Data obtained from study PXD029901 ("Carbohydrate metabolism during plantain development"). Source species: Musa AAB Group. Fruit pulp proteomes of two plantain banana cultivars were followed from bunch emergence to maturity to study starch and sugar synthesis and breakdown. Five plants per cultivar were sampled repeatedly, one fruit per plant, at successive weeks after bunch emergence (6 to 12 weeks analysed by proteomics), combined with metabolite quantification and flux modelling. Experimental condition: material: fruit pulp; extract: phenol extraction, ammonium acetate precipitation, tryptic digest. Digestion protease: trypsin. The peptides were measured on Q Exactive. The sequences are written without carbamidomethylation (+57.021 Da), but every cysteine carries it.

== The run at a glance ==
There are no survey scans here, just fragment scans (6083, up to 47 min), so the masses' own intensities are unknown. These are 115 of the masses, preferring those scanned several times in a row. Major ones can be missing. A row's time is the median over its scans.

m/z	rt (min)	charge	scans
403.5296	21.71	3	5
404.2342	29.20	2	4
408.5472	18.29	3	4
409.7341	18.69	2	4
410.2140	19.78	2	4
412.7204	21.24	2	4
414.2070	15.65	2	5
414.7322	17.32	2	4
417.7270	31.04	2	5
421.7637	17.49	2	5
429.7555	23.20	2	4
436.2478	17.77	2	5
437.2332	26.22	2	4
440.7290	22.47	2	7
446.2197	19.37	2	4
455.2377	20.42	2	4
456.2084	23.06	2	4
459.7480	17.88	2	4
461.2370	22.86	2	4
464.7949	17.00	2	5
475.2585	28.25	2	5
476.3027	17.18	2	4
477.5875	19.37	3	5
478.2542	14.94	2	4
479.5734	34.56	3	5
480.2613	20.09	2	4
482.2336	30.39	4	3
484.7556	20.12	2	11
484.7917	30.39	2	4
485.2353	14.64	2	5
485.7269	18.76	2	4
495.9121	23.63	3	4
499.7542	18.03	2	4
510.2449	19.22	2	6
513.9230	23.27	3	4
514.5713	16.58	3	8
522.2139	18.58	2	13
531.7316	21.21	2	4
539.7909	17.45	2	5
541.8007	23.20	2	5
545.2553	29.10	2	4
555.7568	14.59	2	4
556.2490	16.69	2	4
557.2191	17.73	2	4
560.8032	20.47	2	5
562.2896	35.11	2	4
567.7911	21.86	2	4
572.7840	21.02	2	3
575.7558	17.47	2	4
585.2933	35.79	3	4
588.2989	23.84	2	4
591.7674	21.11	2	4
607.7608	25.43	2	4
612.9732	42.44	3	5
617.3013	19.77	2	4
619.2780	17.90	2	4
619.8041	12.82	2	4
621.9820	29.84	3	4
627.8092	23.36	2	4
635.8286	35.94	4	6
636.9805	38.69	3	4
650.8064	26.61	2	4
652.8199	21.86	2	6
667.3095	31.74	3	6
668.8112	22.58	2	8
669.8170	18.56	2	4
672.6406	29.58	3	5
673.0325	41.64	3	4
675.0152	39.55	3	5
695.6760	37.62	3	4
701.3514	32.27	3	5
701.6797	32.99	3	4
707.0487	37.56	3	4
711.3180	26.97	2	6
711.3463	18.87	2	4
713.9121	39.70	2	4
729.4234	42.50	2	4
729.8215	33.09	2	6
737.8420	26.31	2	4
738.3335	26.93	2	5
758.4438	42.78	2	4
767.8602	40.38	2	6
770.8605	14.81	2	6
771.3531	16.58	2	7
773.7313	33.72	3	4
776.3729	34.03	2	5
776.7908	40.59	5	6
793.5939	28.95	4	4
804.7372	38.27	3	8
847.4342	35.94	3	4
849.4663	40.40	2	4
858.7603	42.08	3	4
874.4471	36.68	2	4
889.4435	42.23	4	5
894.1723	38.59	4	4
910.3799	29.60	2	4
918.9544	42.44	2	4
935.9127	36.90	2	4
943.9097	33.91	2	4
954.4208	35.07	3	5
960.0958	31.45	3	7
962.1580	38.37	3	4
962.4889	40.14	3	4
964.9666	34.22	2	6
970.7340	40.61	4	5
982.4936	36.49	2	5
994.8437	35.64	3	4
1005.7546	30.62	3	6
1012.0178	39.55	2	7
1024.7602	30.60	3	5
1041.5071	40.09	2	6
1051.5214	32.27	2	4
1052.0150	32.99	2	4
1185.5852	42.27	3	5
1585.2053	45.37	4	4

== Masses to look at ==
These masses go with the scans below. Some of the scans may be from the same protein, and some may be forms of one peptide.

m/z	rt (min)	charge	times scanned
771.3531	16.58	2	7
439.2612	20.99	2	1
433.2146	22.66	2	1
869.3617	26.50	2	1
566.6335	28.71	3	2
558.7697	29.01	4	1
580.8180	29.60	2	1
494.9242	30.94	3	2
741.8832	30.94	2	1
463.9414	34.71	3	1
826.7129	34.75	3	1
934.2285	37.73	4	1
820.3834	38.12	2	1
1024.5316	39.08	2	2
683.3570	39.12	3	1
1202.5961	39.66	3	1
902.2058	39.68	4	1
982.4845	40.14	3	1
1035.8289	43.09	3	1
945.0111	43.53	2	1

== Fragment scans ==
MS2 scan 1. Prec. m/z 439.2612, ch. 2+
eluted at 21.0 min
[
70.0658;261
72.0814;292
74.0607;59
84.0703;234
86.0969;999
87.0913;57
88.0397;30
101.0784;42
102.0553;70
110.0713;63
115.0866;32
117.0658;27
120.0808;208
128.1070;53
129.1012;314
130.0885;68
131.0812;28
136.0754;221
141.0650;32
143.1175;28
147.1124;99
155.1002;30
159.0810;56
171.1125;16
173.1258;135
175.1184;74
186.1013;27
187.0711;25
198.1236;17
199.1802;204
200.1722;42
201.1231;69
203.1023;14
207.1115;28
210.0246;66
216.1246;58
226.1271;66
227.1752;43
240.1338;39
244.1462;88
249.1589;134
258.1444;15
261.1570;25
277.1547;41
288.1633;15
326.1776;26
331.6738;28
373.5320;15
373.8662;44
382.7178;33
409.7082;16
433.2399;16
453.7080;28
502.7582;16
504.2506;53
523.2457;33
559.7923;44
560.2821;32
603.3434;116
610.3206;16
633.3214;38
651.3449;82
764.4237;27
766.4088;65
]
Sequences that fit: {"LLKDFNK": "95%"}
From: Serine hydroxymethyltransferase (GSMUA_154250.1, A0A804JDX4, Musa acuminata)
Fragment ions:
y1 147.1124
y2 261.1570
y4 523.2457
y5 651.3449
y5^2 326.1776
y6 764.4237
y6^2 382.7178
b2 227.1752
y1-H2O 129.1012
y1-NH3 130.0885
a2 199.1802
immonium L/I 86.0969
immonium D 88.0397
immonium F 120.0808

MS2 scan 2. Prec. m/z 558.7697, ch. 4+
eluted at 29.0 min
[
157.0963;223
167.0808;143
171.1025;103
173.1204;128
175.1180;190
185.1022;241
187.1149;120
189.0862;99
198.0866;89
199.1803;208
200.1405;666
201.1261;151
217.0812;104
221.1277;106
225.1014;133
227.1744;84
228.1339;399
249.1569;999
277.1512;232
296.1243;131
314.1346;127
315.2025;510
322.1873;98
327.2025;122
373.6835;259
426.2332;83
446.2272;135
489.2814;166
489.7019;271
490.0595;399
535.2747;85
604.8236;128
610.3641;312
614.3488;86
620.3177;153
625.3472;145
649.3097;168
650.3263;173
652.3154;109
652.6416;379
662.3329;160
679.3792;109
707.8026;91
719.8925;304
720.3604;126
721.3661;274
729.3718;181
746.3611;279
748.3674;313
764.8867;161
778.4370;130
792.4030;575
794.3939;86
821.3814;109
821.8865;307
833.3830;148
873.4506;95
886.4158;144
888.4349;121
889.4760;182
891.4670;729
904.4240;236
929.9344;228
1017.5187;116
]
Sequences that fit: not identified

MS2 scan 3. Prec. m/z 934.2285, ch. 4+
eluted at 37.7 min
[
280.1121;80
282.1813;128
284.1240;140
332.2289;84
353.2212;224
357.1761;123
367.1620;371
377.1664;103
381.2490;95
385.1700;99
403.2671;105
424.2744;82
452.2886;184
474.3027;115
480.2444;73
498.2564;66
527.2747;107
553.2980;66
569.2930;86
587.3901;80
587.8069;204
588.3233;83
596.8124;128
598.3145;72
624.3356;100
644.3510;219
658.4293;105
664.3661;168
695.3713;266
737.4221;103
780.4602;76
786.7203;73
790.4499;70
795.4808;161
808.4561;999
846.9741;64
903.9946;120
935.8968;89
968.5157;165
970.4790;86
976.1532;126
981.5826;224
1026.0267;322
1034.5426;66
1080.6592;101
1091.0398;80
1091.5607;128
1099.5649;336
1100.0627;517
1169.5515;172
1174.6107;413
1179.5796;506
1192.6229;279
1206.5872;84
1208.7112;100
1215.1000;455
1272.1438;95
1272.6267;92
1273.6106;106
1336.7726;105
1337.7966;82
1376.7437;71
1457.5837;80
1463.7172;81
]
Sequences that fit: {"APIAVGDALPEGTLACFDENDQLQQVSVHALAAGKK": "98%"}
From: Glutaredoxin-dependent peroxiredoxin (GSMUA_324990.1, A0A8D7ATY7, Musa acuminata)
Fragment ions:
y3 332.2289
y4 403.2671
y5 474.3027
y6 587.3901
y7 658.4293
y8 795.4808
y10 981.5826
y11 1080.6592
y12 1208.7112
y13 1336.7726
y16^2 846.9741
y17^2 903.9946
y18^2 968.5157
y19^2 1026.0267
y20^2 1099.5649
y21^2 1179.5796
y21^3 786.7203
y22^2 1215.1000
y27^2 1463.7172
y27^3 976.1532
b3 282.1813
b4 353.2212
b5 452.2886
b7 624.3356
b8 695.3713
b9 808.4561
b11 1034.5426
b12 1091.5607
b13 1192.6229
b15 1376.7437
y15-H2O^2 780.4602
y20-NH3^2 1091.0398
y22-NH3^2 1206.5872
b9-H2O 790.4499
b13-H2O 1174.6107
internal-PEG 284.1240
internal-DQL 357.1761
internal-PIAV 381.2490
internal-PEGT 385.1700
internal-PEGTL 498.2564
internal-PIAVGD 553.2980
internal-PEGTLA 569.2930
y20^2 isotope 1100.0627

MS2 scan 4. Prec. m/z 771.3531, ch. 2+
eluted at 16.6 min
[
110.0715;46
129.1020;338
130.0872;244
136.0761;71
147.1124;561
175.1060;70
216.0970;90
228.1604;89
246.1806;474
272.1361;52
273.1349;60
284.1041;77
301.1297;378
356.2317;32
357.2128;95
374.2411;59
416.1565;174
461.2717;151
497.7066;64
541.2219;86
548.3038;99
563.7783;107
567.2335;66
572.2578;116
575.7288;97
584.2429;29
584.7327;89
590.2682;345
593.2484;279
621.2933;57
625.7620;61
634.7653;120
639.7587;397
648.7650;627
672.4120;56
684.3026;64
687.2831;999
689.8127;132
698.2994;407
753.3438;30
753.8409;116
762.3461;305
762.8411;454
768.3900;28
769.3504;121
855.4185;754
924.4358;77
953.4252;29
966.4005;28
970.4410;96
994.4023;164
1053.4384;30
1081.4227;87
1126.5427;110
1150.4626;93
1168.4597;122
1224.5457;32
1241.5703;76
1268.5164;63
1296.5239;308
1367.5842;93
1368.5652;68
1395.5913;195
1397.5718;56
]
Sequences that fit: none found

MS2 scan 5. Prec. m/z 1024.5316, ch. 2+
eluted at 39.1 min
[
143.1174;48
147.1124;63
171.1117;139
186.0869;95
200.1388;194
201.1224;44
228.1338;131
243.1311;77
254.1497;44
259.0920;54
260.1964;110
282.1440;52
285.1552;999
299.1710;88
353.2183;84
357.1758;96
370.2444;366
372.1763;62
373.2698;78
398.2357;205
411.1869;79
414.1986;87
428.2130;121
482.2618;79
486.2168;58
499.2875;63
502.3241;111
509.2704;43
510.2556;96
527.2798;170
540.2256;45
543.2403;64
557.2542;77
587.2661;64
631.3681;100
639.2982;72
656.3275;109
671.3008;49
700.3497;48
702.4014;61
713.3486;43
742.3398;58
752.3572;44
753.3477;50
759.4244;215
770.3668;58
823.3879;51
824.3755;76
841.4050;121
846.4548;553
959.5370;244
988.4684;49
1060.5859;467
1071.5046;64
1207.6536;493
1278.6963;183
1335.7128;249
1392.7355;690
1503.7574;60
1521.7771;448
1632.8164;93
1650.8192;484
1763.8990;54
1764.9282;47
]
Sequences that fit: {"VANIEEGGAFTISGAEEILK": "99%"}
From: Glutaredoxin-dependent peroxiredoxin (GSMUA_324990.1, A0A8D7ATY7, Musa acuminata)
Fragment ions:
y1 147.1124
y2 260.1964
y4 502.3241
y5 631.3681
y6 702.4014
y7 759.4244
y8 846.4548
y9 959.5370
y10 1060.5859
y11 1207.6536
y12 1278.6963
y13 1335.7128
y14 1392.7355
y15 1521.7771
y16 1650.8192
y17 1763.8990
b2 171.1117
b3 285.1552
b4 398.2357
b5 527.2798
b6 656.3275
b7 713.3486
b8 770.3668
b9 841.4050
b10 988.4684
y15-H2O 1503.7574
y16-H2O 1632.8164
b5-H2O 509.2704
b5-NH3 510.2556
b6-NH3 639.2982
b8-H2O 752.3572
b8-NH3 753.3477
b9-H2O 823.3879
b9-NH3 824.3755
b11-H2O 1071.5046
a2 143.1174
a4 370.2444
a5 499.2875
internal-AN 186.0869
internal-NI-CO 200.1388
internal-IS 201.1224
internal-NI 228.1338
internal-IE 243.1311
internal-EE 259.0920
internal-ANI 299.1710
internal-NIE 357.1758
internal-IEE 372.1763
internal-ANIE 428.2130
internal-NIEE 486.2168

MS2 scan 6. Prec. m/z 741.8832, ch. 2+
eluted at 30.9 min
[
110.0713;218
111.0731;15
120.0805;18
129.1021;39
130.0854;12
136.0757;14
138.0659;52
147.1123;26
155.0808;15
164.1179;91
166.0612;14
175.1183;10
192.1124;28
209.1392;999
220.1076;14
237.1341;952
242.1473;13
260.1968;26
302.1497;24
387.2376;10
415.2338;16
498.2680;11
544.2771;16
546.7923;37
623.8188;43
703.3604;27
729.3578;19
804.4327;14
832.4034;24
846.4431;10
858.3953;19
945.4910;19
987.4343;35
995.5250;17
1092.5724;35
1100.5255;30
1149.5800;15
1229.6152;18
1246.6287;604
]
Sequences that fit: {"HVPGFIENAEELK": "99%"}
From: Glutaredoxin-dependent peroxiredoxin (GSMUA_324990.1, A0A8D7ATY7, Musa acuminata)
Fragment ions:
y1 147.1123
y2 260.1968
y6 703.3604
y7 832.4034
y8 945.4910
y10 1149.5800
y11 1246.6287
y11^2 623.8188
b2 237.1341
y1-H2O 129.1021
y1-NH3 130.0854
y11-NH3 1229.6152
a2 209.1392
internal-PG 155.0808
internal-PGF 302.1497
internal-PGFI 415.2338
internal-PGFIE 544.2771
immonium H 110.0713
immonium F 120.0805
immonium H isotope 111.0731

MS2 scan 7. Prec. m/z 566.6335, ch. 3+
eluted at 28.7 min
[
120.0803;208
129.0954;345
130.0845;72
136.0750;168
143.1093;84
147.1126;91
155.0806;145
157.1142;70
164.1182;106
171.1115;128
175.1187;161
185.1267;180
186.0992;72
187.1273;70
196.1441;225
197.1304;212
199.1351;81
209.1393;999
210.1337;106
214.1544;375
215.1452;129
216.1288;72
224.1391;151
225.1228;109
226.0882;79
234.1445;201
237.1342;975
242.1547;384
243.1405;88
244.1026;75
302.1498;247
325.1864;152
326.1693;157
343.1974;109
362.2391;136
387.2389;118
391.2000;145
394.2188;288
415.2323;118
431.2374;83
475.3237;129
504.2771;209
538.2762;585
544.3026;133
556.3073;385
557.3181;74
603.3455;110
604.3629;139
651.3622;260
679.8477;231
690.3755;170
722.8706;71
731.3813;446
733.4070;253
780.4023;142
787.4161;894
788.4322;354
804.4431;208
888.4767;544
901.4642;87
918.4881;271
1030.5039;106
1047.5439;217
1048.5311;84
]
Against scan 6, this peptide measures about 215.13 Da heavier. The peaks in common include that scan's b2 and y1. Moved by the same mass, divided by the ion's charge: that scan's y2 to 475.3237 (y4 here), y6 to 918.4881 (y8 here), y11^2 to 731.3813 (y13^2 here).
Sequences that fit: {"HVPGFIENAEELKSK": "99%"}
From: Glutaredoxin-dependent peroxiredoxin (GSMUA_324990.1, A0A8D7ATY7, Musa acuminata)
Fragment ions:
y1 147.1126
y2 234.1445
y3 362.2391
y4 475.3237
y5 604.3629
y6 733.4070
y7 804.4431
y8 918.4881
y13^2 731.3813
b2 237.1342
b5 538.2762
b6 651.3622
b7 780.4023
y1-NH3 130.0845
y7-NH3 787.4161
y8-NH3 901.4642
y9-NH3 1030.5039
y13-NH3^2 722.8706
a2 209.1393
internal-PG 155.0806
internal-PGF 302.1498
internal-PGFI 415.2323
immonium F 120.0803

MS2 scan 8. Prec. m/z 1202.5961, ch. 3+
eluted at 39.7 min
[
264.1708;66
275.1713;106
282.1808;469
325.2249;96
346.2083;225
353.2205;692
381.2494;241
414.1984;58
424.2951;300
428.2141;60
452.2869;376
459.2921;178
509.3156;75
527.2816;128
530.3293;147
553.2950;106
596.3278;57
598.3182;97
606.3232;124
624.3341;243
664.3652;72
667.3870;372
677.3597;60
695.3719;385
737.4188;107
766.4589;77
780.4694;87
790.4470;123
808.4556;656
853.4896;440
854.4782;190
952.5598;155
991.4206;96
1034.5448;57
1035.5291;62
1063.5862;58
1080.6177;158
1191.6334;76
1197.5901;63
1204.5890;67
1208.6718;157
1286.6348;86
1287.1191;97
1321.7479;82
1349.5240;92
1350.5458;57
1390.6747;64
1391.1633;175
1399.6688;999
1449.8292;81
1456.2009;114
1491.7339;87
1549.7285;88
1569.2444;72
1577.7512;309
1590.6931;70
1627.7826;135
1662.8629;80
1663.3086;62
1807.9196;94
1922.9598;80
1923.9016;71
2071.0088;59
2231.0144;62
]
Relative to scan 3, this peptide measures about 128.12 Da lighter. Shared peaks include that scan's b3, b4, b5, b7, b8, b9 and b11. Moved by the same mass, divided by the ion's charge: that scan's y11 to 952.5598 (y10 here), y13 to 1208.6718 (y12 here), y20^2 to 1035.5291 (y19^2 here), y27^2 to 1399.6688 (y26^2 here).
Sequences that fit: {"APIAVGDALPEGTLACFDENDQLQQVSVHALAAGK": "99%"}
From: Glutaredoxin-dependent peroxiredoxin (GSMUA_324990.1, A0A8D7ATY7, Musa acuminata)
Fragment ions:
y3 275.1713
y4 346.2083
y5 459.2921
y6 530.3293
y7 667.3870
y8 766.4589
y9 853.4896
y10 952.5598
y11 1080.6177
y12 1208.6718
y13 1321.7479
y14 1449.8292
y17 1807.9196
y18 1922.9598
y19^2 1035.5291
y24^2 1286.6348
y26^2 1399.6688
y27^2 1456.2009
y28^2 1491.7339
y30^2 1577.7512
b3 282.1808
b4 353.2205
b5 452.2869
b6 509.3156
b7 624.3341
b8 695.3719
b9 808.4556
b11 1034.5448
y11-NH3 1063.5862
y12-NH3 1191.6334
y12-NH3^2 596.3278
y26-H2O^2 1390.6747
y26-NH3^2 1391.1633
y30-NH3^2 1569.2444
b3-H2O 264.1708
b7-H2O 606.3232
b8-H2O 677.3597
b9-H2O 790.4470
a4 325.2249
a5 424.2951
internal-PIAV 381.2494
internal-PIAVGD 553.2950

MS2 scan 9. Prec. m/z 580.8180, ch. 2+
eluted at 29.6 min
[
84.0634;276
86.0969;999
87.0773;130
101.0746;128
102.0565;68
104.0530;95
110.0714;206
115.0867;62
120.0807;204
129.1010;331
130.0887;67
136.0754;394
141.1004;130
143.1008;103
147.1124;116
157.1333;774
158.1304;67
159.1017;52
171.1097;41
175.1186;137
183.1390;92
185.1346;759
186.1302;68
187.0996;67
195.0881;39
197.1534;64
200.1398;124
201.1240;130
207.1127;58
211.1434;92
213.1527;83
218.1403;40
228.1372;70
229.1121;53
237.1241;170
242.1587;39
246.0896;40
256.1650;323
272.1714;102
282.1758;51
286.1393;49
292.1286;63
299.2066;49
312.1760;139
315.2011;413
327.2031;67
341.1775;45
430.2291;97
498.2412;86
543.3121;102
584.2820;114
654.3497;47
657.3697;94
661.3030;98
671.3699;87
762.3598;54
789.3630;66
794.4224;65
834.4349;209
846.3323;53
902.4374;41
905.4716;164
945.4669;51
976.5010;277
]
Sequences that fit: {"ALAAYQLDPAK": "99%"}
From: a variant or close relative of Serine hydroxymethyltransferase (GSMUA_154250.1, A0A804JDX4, Musa acuminata)
Fragment ions:
y1 147.1124
y3 315.2011
y4 430.2291
y5 543.3121
y6 671.3699
y7 834.4349
y8 905.4716
y9 976.5010
b3 256.1650
b4 327.2031
y1-H2O 129.1010
y2-H2O 200.1398
y2-NH3 201.1240
y6-NH3 654.3497
a2 157.1333
a4 299.2066
internal-YQ 292.1286
immonium L/I 86.0969
immonium Y 136.0754

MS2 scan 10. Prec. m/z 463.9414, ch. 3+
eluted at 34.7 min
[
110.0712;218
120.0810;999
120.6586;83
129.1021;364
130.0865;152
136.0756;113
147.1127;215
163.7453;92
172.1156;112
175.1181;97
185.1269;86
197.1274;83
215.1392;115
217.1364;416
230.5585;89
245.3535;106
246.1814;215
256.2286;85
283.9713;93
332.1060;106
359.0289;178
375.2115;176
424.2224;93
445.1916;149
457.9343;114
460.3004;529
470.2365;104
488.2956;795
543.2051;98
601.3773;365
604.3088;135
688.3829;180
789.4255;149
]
Sequences that fit: {"RFALLTDDLVVK": "99%"}
From: Glutaredoxin-dependent peroxiredoxin (GSMUA_324990.1, A0A8D7ATY7, Musa acuminata)
Fragment ions:
y1 147.1127
y2 246.1814
y6 688.3829
y7 789.4255
b3 375.2115
b4 488.2956
b5 601.3773
y1-H2O 129.1021
y1-NH3 130.0865
a4 460.3004
parent-H2O^3 457.9343
internal-AL 185.1269
internal-LT-H2O 197.1274
internal-LT 215.1392
internal-TDD 332.1060
internal-LTDD 445.1916
immonium F 120.0810

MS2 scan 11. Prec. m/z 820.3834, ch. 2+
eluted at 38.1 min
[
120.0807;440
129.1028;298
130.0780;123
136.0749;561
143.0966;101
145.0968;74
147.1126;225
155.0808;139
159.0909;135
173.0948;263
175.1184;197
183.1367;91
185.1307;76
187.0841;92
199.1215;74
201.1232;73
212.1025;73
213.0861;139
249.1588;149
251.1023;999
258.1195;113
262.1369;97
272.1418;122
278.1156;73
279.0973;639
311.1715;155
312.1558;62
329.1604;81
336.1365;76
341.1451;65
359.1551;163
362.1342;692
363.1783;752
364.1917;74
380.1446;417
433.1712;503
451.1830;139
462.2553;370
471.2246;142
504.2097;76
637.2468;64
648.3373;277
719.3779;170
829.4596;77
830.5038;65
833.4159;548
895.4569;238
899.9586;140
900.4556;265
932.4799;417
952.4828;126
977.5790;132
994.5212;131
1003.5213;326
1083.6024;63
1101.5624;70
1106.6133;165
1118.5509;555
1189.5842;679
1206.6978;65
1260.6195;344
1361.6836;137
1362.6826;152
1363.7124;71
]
Sequences that fit: {"DYTAADAVNAWVSEK": "99%"}
From: Pathogenesis-related protein (MUK42_29056, A0A9E7FR06, Musa troglodytarum)
Fragment ions:
y1 147.1126
y4 462.2553
y5 648.3373
y6 719.3779
y7 833.4159
y8 932.4799
y9 1003.5213
y10 1118.5509
y11 1189.5842
y12 1260.6195
y13 1361.6836
b2 279.0973
b3 380.1446
b4 451.1830
b6 637.2468
y1-H2O 129.1028
b3-H2O 362.1342
b4-H2O 433.1712
b5-H2O 504.2097
a2 251.1023
internal-TAAD 359.1551
immonium Y 136.0749
immonium W 159.0909
y13 isotope 1362.6826

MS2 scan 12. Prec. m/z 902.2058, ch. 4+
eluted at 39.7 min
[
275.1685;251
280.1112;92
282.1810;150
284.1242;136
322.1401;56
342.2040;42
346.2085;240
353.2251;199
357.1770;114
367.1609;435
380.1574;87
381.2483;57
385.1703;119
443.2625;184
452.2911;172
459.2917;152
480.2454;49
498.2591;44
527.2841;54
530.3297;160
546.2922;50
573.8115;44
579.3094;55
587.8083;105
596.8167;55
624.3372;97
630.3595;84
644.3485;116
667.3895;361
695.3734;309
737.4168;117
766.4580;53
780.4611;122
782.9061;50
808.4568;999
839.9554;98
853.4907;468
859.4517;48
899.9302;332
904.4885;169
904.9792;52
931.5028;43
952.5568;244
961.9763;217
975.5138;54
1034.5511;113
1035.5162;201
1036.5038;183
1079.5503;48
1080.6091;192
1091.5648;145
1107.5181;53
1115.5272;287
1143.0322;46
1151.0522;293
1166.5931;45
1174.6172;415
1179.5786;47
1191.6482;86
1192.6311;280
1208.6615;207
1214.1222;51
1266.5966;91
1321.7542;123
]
Same neutral mass as scan 8, at another charge and at about the same time. The peaks in common include that scan's y7, y8, y9, y10, y11, y12, y13 and y19^2.
Sequences that fit: {"APIAVGDALPEGTLACFDENDQLQQVSVHALAAGK": "98%"}
From: Glutaredoxin-dependent peroxiredoxin (GSMUA_324990.1, A0A8D7ATY7, Musa acuminata)
Fragment ions:
y3 275.1685
y4 346.2085
y5 459.2917
y6 530.3297
y7 667.3895
y8 766.4580
y9 853.4907
y10 952.5568
y11 1080.6091
y12 1208.6615
y13 1321.7542
y16^2 839.9554
y18^2 961.9763
y19^2 1035.5162
y20^2 1115.5272
y21^2 1151.0522
b3 282.1810
b5 452.2911
b7 624.3372
b8 695.3734
b9 808.4568
b11 1034.5511
b12 1091.5648
b13 1192.6311
y12-NH3 1191.6482
b13-H2O 1174.6172
a9 780.4611
internal-PEG 284.1242
internal-DQL 357.1770
internal-PIAV 381.2483
internal-PEGT 385.1703
internal-PEGTL 498.2591

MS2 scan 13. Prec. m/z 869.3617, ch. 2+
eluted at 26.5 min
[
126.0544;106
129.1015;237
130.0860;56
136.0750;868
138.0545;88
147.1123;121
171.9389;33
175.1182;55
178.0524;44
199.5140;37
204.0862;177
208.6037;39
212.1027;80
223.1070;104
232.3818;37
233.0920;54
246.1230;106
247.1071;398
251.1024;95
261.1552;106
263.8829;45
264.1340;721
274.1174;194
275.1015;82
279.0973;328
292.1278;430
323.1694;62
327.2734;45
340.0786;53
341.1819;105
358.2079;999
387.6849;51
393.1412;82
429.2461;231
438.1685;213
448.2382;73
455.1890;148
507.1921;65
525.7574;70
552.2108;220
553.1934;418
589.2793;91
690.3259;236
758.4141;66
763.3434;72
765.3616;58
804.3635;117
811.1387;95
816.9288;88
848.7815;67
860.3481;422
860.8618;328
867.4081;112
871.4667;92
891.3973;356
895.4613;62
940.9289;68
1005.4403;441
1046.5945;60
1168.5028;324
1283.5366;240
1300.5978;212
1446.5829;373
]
Sequences that fit: {"QYYDYNSNTCAPNK": "99%"}
From: Pathogenesis-related protein (MUK42_29056, A0A9E7FR06, Musa troglodytarum)
Fragment ions:
y1 147.1123
y2 261.1552
y3 358.2079
y4 429.2461
y5 589.2793
y6 690.3259
y7 804.3635
y8 891.3973
y9 1005.4403
y10 1168.5028
y11 1283.5366
y12 1446.5829
b2 292.1278
b3 455.1890
y1-H2O 129.1015
y1-NH3 130.0860
y3-NH3 341.1819
b2-H2O 274.1174
b2-NH3 275.1015
b3-NH3 438.1685
b4-H2O 552.2108
b4-NH3 553.1934
a2 264.1340
parent-H2O^2 860.3481
parent-NH3^2 860.8618
internal-PN 212.1027
internal-YD-CO 251.1024
internal-YD 279.0973
internal-DYN 393.1412
immonium Y 136.0750

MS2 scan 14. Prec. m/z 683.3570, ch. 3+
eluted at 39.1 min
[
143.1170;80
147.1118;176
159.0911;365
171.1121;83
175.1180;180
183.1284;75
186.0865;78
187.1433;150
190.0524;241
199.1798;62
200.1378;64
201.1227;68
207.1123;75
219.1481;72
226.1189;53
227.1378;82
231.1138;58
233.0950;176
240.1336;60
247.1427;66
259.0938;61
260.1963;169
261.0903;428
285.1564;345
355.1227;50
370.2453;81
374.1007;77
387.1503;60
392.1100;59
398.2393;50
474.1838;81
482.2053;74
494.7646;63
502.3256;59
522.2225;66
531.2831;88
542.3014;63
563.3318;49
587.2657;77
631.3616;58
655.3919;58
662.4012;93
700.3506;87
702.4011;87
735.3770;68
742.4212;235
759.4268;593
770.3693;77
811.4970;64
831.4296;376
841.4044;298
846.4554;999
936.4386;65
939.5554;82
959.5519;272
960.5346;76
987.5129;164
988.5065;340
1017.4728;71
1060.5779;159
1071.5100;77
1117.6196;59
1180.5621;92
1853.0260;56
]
The same neutral mass as scan 5, at another charge and at about the same time. The peaks in common include that scan's y2, y4, y5, y6, y7, y8, y9 and y10.
Sequences that fit: {"VANIEEGGAFTISGAEEILK": "99%"}
From: Glutaredoxin-dependent peroxiredoxin (GSMUA_324990.1, A0A8D7ATY7, Musa acuminata)
Fragment ions:
y1 147.1118
y2 260.1963
y3^2 187.1433
y4 502.3256
y5 631.3616
y6 702.4011
y7 759.4268
y8 846.4554
y9 959.5519
y10 1060.5779
b2 171.1121
b3 285.1564
b4 398.2393
b8 770.3693
b9 841.4044
b11-H2O 1071.5100
a2 143.1170
a4 370.2453
internal-AN 186.0865
internal-IS 201.1227
internal-EE 259.0938
internal-GAEE 387.1503

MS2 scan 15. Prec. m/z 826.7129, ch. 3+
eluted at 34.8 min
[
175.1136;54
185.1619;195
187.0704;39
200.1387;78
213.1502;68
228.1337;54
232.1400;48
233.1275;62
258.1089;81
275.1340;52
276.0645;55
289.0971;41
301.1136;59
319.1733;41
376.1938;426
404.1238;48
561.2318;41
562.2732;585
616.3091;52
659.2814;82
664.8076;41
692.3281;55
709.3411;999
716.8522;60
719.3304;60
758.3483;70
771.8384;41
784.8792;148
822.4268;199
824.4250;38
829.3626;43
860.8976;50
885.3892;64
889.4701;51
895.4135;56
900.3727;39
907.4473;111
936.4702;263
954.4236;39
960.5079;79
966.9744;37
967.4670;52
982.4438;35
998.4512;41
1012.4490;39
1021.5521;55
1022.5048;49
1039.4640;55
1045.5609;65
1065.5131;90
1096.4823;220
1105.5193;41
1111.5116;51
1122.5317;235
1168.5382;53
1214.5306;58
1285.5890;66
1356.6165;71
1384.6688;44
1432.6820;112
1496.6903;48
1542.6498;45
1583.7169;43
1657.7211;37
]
Sequences that fit: {"AADCQLVHSGGPYGENIFWGSGR": "99%"}
From: Pathogenesis-related protein (MUK42_29056, A0A9E7FR06, Musa troglodytarum)
Fragment ions:
y2 232.1400
y3 319.1733
y4 376.1938
y5 562.2732
y6 709.3411
y7 822.4268
y8 936.4702
y9 1065.5131
y10 1122.5317
y11 1285.5890
y14 1496.6903
y15 1583.7169
y16^2 860.8976
y18^2 966.9744
y21^2 1168.5382
b3 258.1089
b6 659.2814
b7 758.3483
b8 895.4135
b9 982.4438
b10 1039.4640
b11 1096.4823
b13 1356.6165
b15 1542.6498
b15^2 771.8384
b17^2 885.3892
y10-NH3 1105.5193
internal-AD 187.0704
internal-NI-CO 200.1387
internal-NI 228.1337
internal-DC 276.0645
internal-CQ 289.0971
internal-GEN 301.1136
internal-DCQ 404.1238
internal-PYGEN 561.2318

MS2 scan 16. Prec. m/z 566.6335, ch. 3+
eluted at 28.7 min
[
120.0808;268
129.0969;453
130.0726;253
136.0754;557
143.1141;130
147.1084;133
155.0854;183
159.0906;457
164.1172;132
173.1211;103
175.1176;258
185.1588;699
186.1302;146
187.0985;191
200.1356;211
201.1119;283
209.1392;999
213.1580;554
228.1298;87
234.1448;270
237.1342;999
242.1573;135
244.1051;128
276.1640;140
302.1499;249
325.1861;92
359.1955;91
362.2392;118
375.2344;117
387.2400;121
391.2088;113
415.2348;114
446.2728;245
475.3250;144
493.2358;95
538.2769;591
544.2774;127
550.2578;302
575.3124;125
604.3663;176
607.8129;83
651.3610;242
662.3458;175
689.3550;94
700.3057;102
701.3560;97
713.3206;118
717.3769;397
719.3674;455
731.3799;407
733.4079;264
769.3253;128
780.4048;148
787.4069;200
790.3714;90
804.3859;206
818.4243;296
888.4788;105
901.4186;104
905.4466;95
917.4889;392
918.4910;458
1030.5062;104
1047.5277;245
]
The same precursor as scan 7 and at about the same time. Shared peaks include scan 7's b7, y2, y3, y4, y5, y6, y8 and y13^2.
Sequences that fit: {"HVPGFIENAEELKSK": "99%"}
From: Glutaredoxin-dependent peroxiredoxin (GSMUA_324990.1, A0A8D7ATY7, Musa acuminata)
Fragment ions:
y2 234.1448
y3 362.2392
y4 475.3250
y5 604.3663
y6 733.4079
y8 918.4910
y9 1047.5277
y13^2 731.3799
b2 237.1342
b4 391.2088
b5 538.2769
b6 651.3610
b7 780.4048
y9-NH3 1030.5062
a2 209.1392
internal-PGF 302.1499
internal-PGFI 415.2348
internal-PGFIE 544.2774
immonium F 120.0808

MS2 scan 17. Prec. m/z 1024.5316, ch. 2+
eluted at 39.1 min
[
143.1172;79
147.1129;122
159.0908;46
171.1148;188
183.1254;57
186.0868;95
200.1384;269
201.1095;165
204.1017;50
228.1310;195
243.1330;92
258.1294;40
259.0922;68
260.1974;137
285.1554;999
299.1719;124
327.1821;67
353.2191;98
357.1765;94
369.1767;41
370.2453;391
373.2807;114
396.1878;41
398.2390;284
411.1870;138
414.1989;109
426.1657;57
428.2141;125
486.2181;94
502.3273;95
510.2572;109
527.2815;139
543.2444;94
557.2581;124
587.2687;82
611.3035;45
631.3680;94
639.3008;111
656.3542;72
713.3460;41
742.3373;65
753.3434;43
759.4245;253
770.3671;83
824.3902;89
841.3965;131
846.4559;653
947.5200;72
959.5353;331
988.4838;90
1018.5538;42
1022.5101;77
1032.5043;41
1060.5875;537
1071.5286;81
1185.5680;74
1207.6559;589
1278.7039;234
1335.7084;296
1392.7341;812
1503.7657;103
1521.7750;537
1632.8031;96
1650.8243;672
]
Same precursor as scan 5 and at about the same time. Recurring here: scan 5's y9, y10, y11, y12, y13, y14, y15 and y16.
Sequences that fit: {"VANIEEGGAFTISGAEEILK": "99%"}
From: Glutaredoxin-dependent peroxiredoxin (GSMUA_324990.1, A0A8D7ATY7, Musa acuminata)
Fragment ions:
y1 147.1129
y2 260.1974
y3 373.2807
y4 502.3273
y5 631.3680
y7 759.4245
y8 846.4559
y9 959.5353
y10 1060.5875
y11 1207.6559
y12 1278.7039
y13 1335.7084
y14 1392.7341
y15 1521.7750
y16 1650.8243
b2 171.1148
b3 285.1554
b4 398.2390
b5 527.2815
b7 713.3460
b8 770.3671
b9 841.3965
y15-H2O 1503.7657
y16-H2O 1632.8031
b5-NH3 510.2572
b6-NH3 639.3008
b8-NH3 753.3434
b12-NH3 1185.5680
a2 143.1172
a4 370.2453
internal-AN 186.0868
internal-IE 243.1330
internal-EE 259.0922
internal-ANI 299.1719
internal-NIE 357.1765
internal-ANIE 428.2141
internal-NIEE 486.2181

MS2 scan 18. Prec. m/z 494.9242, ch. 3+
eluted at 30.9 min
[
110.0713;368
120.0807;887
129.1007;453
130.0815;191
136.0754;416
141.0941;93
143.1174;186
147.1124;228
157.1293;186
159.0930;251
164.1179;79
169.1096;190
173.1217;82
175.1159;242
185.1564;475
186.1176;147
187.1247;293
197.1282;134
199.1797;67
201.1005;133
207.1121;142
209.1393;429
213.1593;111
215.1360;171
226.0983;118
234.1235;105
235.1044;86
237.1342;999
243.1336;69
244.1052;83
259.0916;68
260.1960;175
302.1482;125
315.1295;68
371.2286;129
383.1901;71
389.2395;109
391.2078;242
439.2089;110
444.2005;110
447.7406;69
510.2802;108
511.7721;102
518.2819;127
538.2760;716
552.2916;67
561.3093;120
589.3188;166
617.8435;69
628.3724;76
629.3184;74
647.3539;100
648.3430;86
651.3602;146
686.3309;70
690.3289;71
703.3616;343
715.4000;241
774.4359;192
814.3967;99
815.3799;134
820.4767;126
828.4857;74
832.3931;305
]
The same neutral mass as scan 6, at another charge and at about the same time. Shared peaks include scan 6's b2, y1, y2 and y6.
Sequences that fit: {"HVPGFIENAEELK": "99%"}
From: Glutaredoxin-dependent peroxiredoxin (GSMUA_324990.1, A0A8D7ATY7, Musa acuminata)
Fragment ions:
y1 147.1124
y2 260.1960
y3 389.2395
y4 518.2819
y5 589.3188
y6 703.3616
b2 237.1342
b4 391.2078
b5 538.2760
b6 651.3602
y1-H2O 129.1007
y3-H2O 371.2286
y3-H2O^2 186.1176
y6-NH3 686.3309
y7-H2O 814.3967
y7-NH3 815.3799
b8-NH3^2 439.2089
a2 209.1393
a5 510.2802
internal-VP 197.1282
internal-IE 243.1336
internal-EE 259.0916
internal-PGF 302.1482
internal-ENA 315.1295
immonium H 110.0713
immonium F 120.0807

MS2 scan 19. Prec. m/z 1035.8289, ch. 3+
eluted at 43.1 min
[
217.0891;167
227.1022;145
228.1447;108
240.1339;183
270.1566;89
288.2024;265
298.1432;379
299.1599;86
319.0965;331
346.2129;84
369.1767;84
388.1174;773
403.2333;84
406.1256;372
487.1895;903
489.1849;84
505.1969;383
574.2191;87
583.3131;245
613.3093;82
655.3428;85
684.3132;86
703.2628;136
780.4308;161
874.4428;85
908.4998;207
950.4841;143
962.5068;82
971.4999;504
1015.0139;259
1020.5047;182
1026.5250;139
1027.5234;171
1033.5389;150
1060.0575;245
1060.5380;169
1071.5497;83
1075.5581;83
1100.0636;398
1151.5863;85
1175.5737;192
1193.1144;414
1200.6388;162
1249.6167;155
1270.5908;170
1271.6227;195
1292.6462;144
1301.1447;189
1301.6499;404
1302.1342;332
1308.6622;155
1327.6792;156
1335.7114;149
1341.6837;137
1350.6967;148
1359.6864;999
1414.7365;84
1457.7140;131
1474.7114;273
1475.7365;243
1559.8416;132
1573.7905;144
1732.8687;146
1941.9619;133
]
Sequences that fit: {"(ac)-M(ox)ESVSEWGLSPLSAVDPEIHDLIEHEK": "99%"}
From: Serine hydroxymethyltransferase (GSMUA_154250.1, A0A804JDX4, Musa acuminata)
Fragment ions:
y5 655.3428
y8 1020.5047
y11 1359.6864
y12 1474.7114
y13 1573.7905
y17 1941.9619
y17^2 971.4999
y18^2 1015.0139
y19^2 1071.5497
y20^2 1100.0636
y21^2 1193.1144
y23^2 1301.1447
y24^2 1350.6967
b2 319.0965
b3 406.1256
b4 505.1969
y11-H2O 1341.6837
y12-NH3 1457.7140
y17-H2O^2 962.5068
y23-NH3^2 1292.6462
b3-H2O 388.1174
b4-H2O 487.1895
b5-H2O 574.2191
b6-H2O 703.2628
internal-PE 227.1022
y23^2 isotope 1301.6499

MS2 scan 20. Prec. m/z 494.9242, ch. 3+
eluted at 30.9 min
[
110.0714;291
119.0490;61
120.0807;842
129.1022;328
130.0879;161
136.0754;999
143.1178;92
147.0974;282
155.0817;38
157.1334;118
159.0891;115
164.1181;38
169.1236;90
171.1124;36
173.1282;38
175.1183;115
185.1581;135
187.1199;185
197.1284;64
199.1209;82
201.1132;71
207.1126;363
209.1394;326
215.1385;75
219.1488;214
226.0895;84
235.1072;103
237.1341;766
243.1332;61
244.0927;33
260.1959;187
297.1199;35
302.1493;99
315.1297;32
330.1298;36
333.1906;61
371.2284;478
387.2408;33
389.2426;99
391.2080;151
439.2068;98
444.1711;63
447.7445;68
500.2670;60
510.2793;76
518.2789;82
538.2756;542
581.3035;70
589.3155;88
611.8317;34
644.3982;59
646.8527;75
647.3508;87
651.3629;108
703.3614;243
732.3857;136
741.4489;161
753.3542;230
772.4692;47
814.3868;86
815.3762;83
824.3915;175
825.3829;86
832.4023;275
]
Same precursor as scan 18 and at about the same time. Shared peaks include scan 18's b4, b5, b6, y2, y3, y4, y5 and y6.
Sequences that fit: {"HVPGFIENAEELK": "99%"}
From: Glutaredoxin-dependent peroxiredoxin (GSMUA_324990.1, A0A8D7ATY7, Musa acuminata)
Fragment ions:
y2 260.1959
y3 389.2426
y4 518.2789
y5 589.3155
y6 703.3614
y7 832.4023
b2 237.1341
b4 391.2080
b5 538.2756
b6 651.3629
y1-H2O 129.1022
y1-NH3 130.0879
y3-H2O 371.2284
y4-H2O 500.2670
y7-H2O 814.3868
y7-NH3 815.3762
a2 209.1394
a5 510.2793
internal-PG 155.0817
internal-VP 197.1284
internal-IE-CO 215.1385
internal-IE 243.1332
internal-EN 244.0927
internal-ENA-H2O 297.1199
internal-PGF 302.1493
internal-ENA 315.1297
internal-AEE 330.1298
internal-ENAE 444.1711
immonium H 110.0714
immonium F 120.0807

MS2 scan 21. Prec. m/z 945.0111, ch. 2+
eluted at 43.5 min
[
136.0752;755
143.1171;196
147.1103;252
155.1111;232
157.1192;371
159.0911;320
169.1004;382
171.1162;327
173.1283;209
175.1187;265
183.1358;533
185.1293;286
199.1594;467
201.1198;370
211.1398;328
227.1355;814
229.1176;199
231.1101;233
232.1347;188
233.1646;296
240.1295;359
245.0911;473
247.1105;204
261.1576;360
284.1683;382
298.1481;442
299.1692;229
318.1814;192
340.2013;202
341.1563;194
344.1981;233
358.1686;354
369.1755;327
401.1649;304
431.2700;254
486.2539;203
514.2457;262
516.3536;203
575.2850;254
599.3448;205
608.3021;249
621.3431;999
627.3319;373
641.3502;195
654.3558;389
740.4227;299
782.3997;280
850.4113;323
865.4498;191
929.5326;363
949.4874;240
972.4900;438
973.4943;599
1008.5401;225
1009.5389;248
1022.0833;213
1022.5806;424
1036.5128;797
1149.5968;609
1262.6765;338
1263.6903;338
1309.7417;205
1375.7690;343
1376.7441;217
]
Sequences that fit: {"GVDEILLISVNDPFVMK": "99%"}
From: Glutaredoxin-dependent peroxiredoxin (GSMUA_324990.1, A0A8D7ATY7, Musa acuminata)
Fragment ions:
y1 147.1103
y5 621.3431
y7 850.4113
y8 949.4874
y9 1036.5128
y10 1149.5968
y11 1262.6765
y12 1375.7690
b4 401.1649
b5 514.2457
b6 627.3319
b7 740.4227
a5 486.2539
internal-PFV 344.1981
y11 isotope 1263.6903

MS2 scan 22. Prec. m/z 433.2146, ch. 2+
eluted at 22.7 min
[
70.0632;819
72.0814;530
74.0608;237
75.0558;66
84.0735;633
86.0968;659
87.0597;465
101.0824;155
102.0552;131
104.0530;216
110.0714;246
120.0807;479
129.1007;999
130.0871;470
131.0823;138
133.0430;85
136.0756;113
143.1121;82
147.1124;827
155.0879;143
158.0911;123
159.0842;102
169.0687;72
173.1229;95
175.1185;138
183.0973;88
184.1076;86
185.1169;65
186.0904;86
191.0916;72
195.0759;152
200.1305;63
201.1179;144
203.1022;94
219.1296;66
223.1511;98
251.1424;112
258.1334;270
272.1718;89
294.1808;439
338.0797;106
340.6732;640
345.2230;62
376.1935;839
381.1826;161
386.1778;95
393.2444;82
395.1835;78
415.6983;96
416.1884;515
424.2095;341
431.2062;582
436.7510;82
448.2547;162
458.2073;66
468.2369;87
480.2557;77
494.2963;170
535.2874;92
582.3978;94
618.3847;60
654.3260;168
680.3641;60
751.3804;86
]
Sequences that fit: {"QAMSPGFK": "65%"}
From: Serine hydroxymethyltransferase (GSMUA_154250.1, A0A804JDX4, Musa acuminata), if the peptide is right
Fragment ions:
y1 147.1124
y2 294.1808
y4 448.2547
y5 535.2874
y1-H2O 129.1007
y1-NH3 130.0871
parent-H2O^2 424.2095
immonium P 70.0632
immonium M 104.0530
immonium F 120.0807

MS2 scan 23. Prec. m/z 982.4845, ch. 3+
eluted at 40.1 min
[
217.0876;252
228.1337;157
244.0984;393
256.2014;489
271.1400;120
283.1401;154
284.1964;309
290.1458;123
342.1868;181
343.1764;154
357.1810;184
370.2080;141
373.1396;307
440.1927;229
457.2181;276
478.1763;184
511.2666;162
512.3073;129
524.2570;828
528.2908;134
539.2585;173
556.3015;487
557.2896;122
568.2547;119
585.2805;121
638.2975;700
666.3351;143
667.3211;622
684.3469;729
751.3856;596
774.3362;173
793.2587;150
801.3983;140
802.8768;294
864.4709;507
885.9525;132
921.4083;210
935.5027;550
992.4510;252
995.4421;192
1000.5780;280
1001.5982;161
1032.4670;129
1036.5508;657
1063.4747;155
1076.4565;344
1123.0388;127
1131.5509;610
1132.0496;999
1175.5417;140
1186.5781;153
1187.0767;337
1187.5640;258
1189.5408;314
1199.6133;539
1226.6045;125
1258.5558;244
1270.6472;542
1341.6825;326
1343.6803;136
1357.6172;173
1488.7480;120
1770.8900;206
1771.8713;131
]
Sequences that fit: {"WGVNVQPYSGSPANFAAYTALLNPHDR": "50%", "WGVNVQPYSGSPANFAAYTAILNPHDR": "50%"}
From: Serine hydroxymethyltransferase (GSMUA_154250.1, A0A804JDX4, Musa acuminata)
Fragment ions, assuming the first:
y2 290.1458
y4 524.2570
y5 638.2975
y6 751.3856
y7 864.4709
y8 935.5027
y9 1036.5508
y10 1199.6133
y11 1270.6472
y12 1341.6825
y13 1488.7480
y16 1770.8900
y16^2 885.9525
y21^2 1131.5509
b3 343.1764
b4 457.2181
b6 684.3469
b11 1175.5417
y21-NH3^2 1123.0388
y22-H2O^2 1186.5781
y22-NH3^2 1187.0767
b4-NH3 440.1927
b5-NH3 539.2585
b6-H2O 666.3351
b6-NH3 667.3211
internal-VQ 228.1337
internal-GVN 271.1400
internal-PAN 283.1401
internal-GVNV 370.2080
y21^2 isotope 1132.0496

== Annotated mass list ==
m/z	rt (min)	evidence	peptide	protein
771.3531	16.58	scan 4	unknown	-
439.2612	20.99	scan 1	LLKDFNK	Serine hydroxymethyltransferase (A0A804JDX4)
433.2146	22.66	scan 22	QAMSPGFK (uncertain)	Serine hydroxymethyltransferase (A0A804JDX4), if the peptide is right
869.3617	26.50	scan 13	QYYDYNSNTCAPNK	Pathogenesis-related protein (A0A9E7FR06)
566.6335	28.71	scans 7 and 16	HVPGFIENAEELKSK	Glutaredoxin-dependent peroxiredoxin (A0A8D7ATY7)
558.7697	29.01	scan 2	unknown	-
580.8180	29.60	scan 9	ALAAYQLDPAK	a variant or close relative of Serine hydroxymethyltransferase (A0A804JDX4)
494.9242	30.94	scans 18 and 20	HVPGFIENAEELK	Glutaredoxin-dependent peroxiredoxin (A0A8D7ATY7)
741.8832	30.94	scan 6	HVPGFIENAEELK	Glutaredoxin-dependent peroxiredoxin (A0A8D7ATY7)
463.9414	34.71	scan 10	RFALLTDDLVVK	Glutaredoxin-dependent peroxiredoxin (A0A8D7ATY7)
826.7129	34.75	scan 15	AADCQLVHSGGPYGENIFWGSGR	Pathogenesis-related protein (A0A9E7FR06)
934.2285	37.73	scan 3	APIAVGDALPEGTLACFDENDQLQQVSVHALAAGKK	Glutaredoxin-dependent peroxiredoxin (A0A8D7ATY7)
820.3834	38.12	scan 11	DYTAADAVNAWVSEK	Pathogenesis-related protein (A0A9E7FR06)
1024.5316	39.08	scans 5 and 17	VANIEEGGAFTISGAEEILK	Glutaredoxin-dependent peroxiredoxin (A0A8D7ATY7)
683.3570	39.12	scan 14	VANIEEGGAFTISGAEEILK	Glutaredoxin-dependent peroxiredoxin (A0A8D7ATY7)
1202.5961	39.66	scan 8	APIAVGDALPEGTLACFDENDQLQQVSVHALAAGK	Glutaredoxin-dependent peroxiredoxin (A0A8D7ATY7)
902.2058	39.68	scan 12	APIAVGDALPEGTLACFDENDQLQQVSVHALAAGK	Glutaredoxin-dependent peroxiredoxin (A0A8D7ATY7)
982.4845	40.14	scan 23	WGVNVQPYSGSPANFAAYTALLNPHDR (I or L uncertain)	Serine hydroxymethyltransferase (A0A804JDX4)
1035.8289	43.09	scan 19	(ac)-M(ox)ESVSEWGLSPLSAVDPEIHDLIEHEK	Serine hydroxymethyltransferase (A0A804JDX4)
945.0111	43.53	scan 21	GVDEILLISVNDPFVMK	Glutaredoxin-dependent peroxiredoxin (A0A8D7ATY7)

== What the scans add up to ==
- Scans 1, 9, 19 and 23: 4 peptides of Serine hydroxymethyltransferase (GSMUA_154250.1, A0A804JDX4, Musa acuminata) or of its close relatives. Scan 22 may belong here too.
- Scans 3, 5, 6, 7, 8, 10, 12, 14, 16, 17, 18, 20 and 21: 7 peptides of Glutaredoxin-dependent peroxiredoxin (GSMUA_324990.1, A0A8D7ATY7, Musa acuminata). These scans cover residues 2-37, 62-93 and 136-167 of its 169 residues.
- Scans 11, 13 and 15: 3 peptides of Pathogenesis-related protein (MUK42_29056, A0A9E7FR06, Musa troglodytarum). These scans cover residues 57-108 of its 154 residues.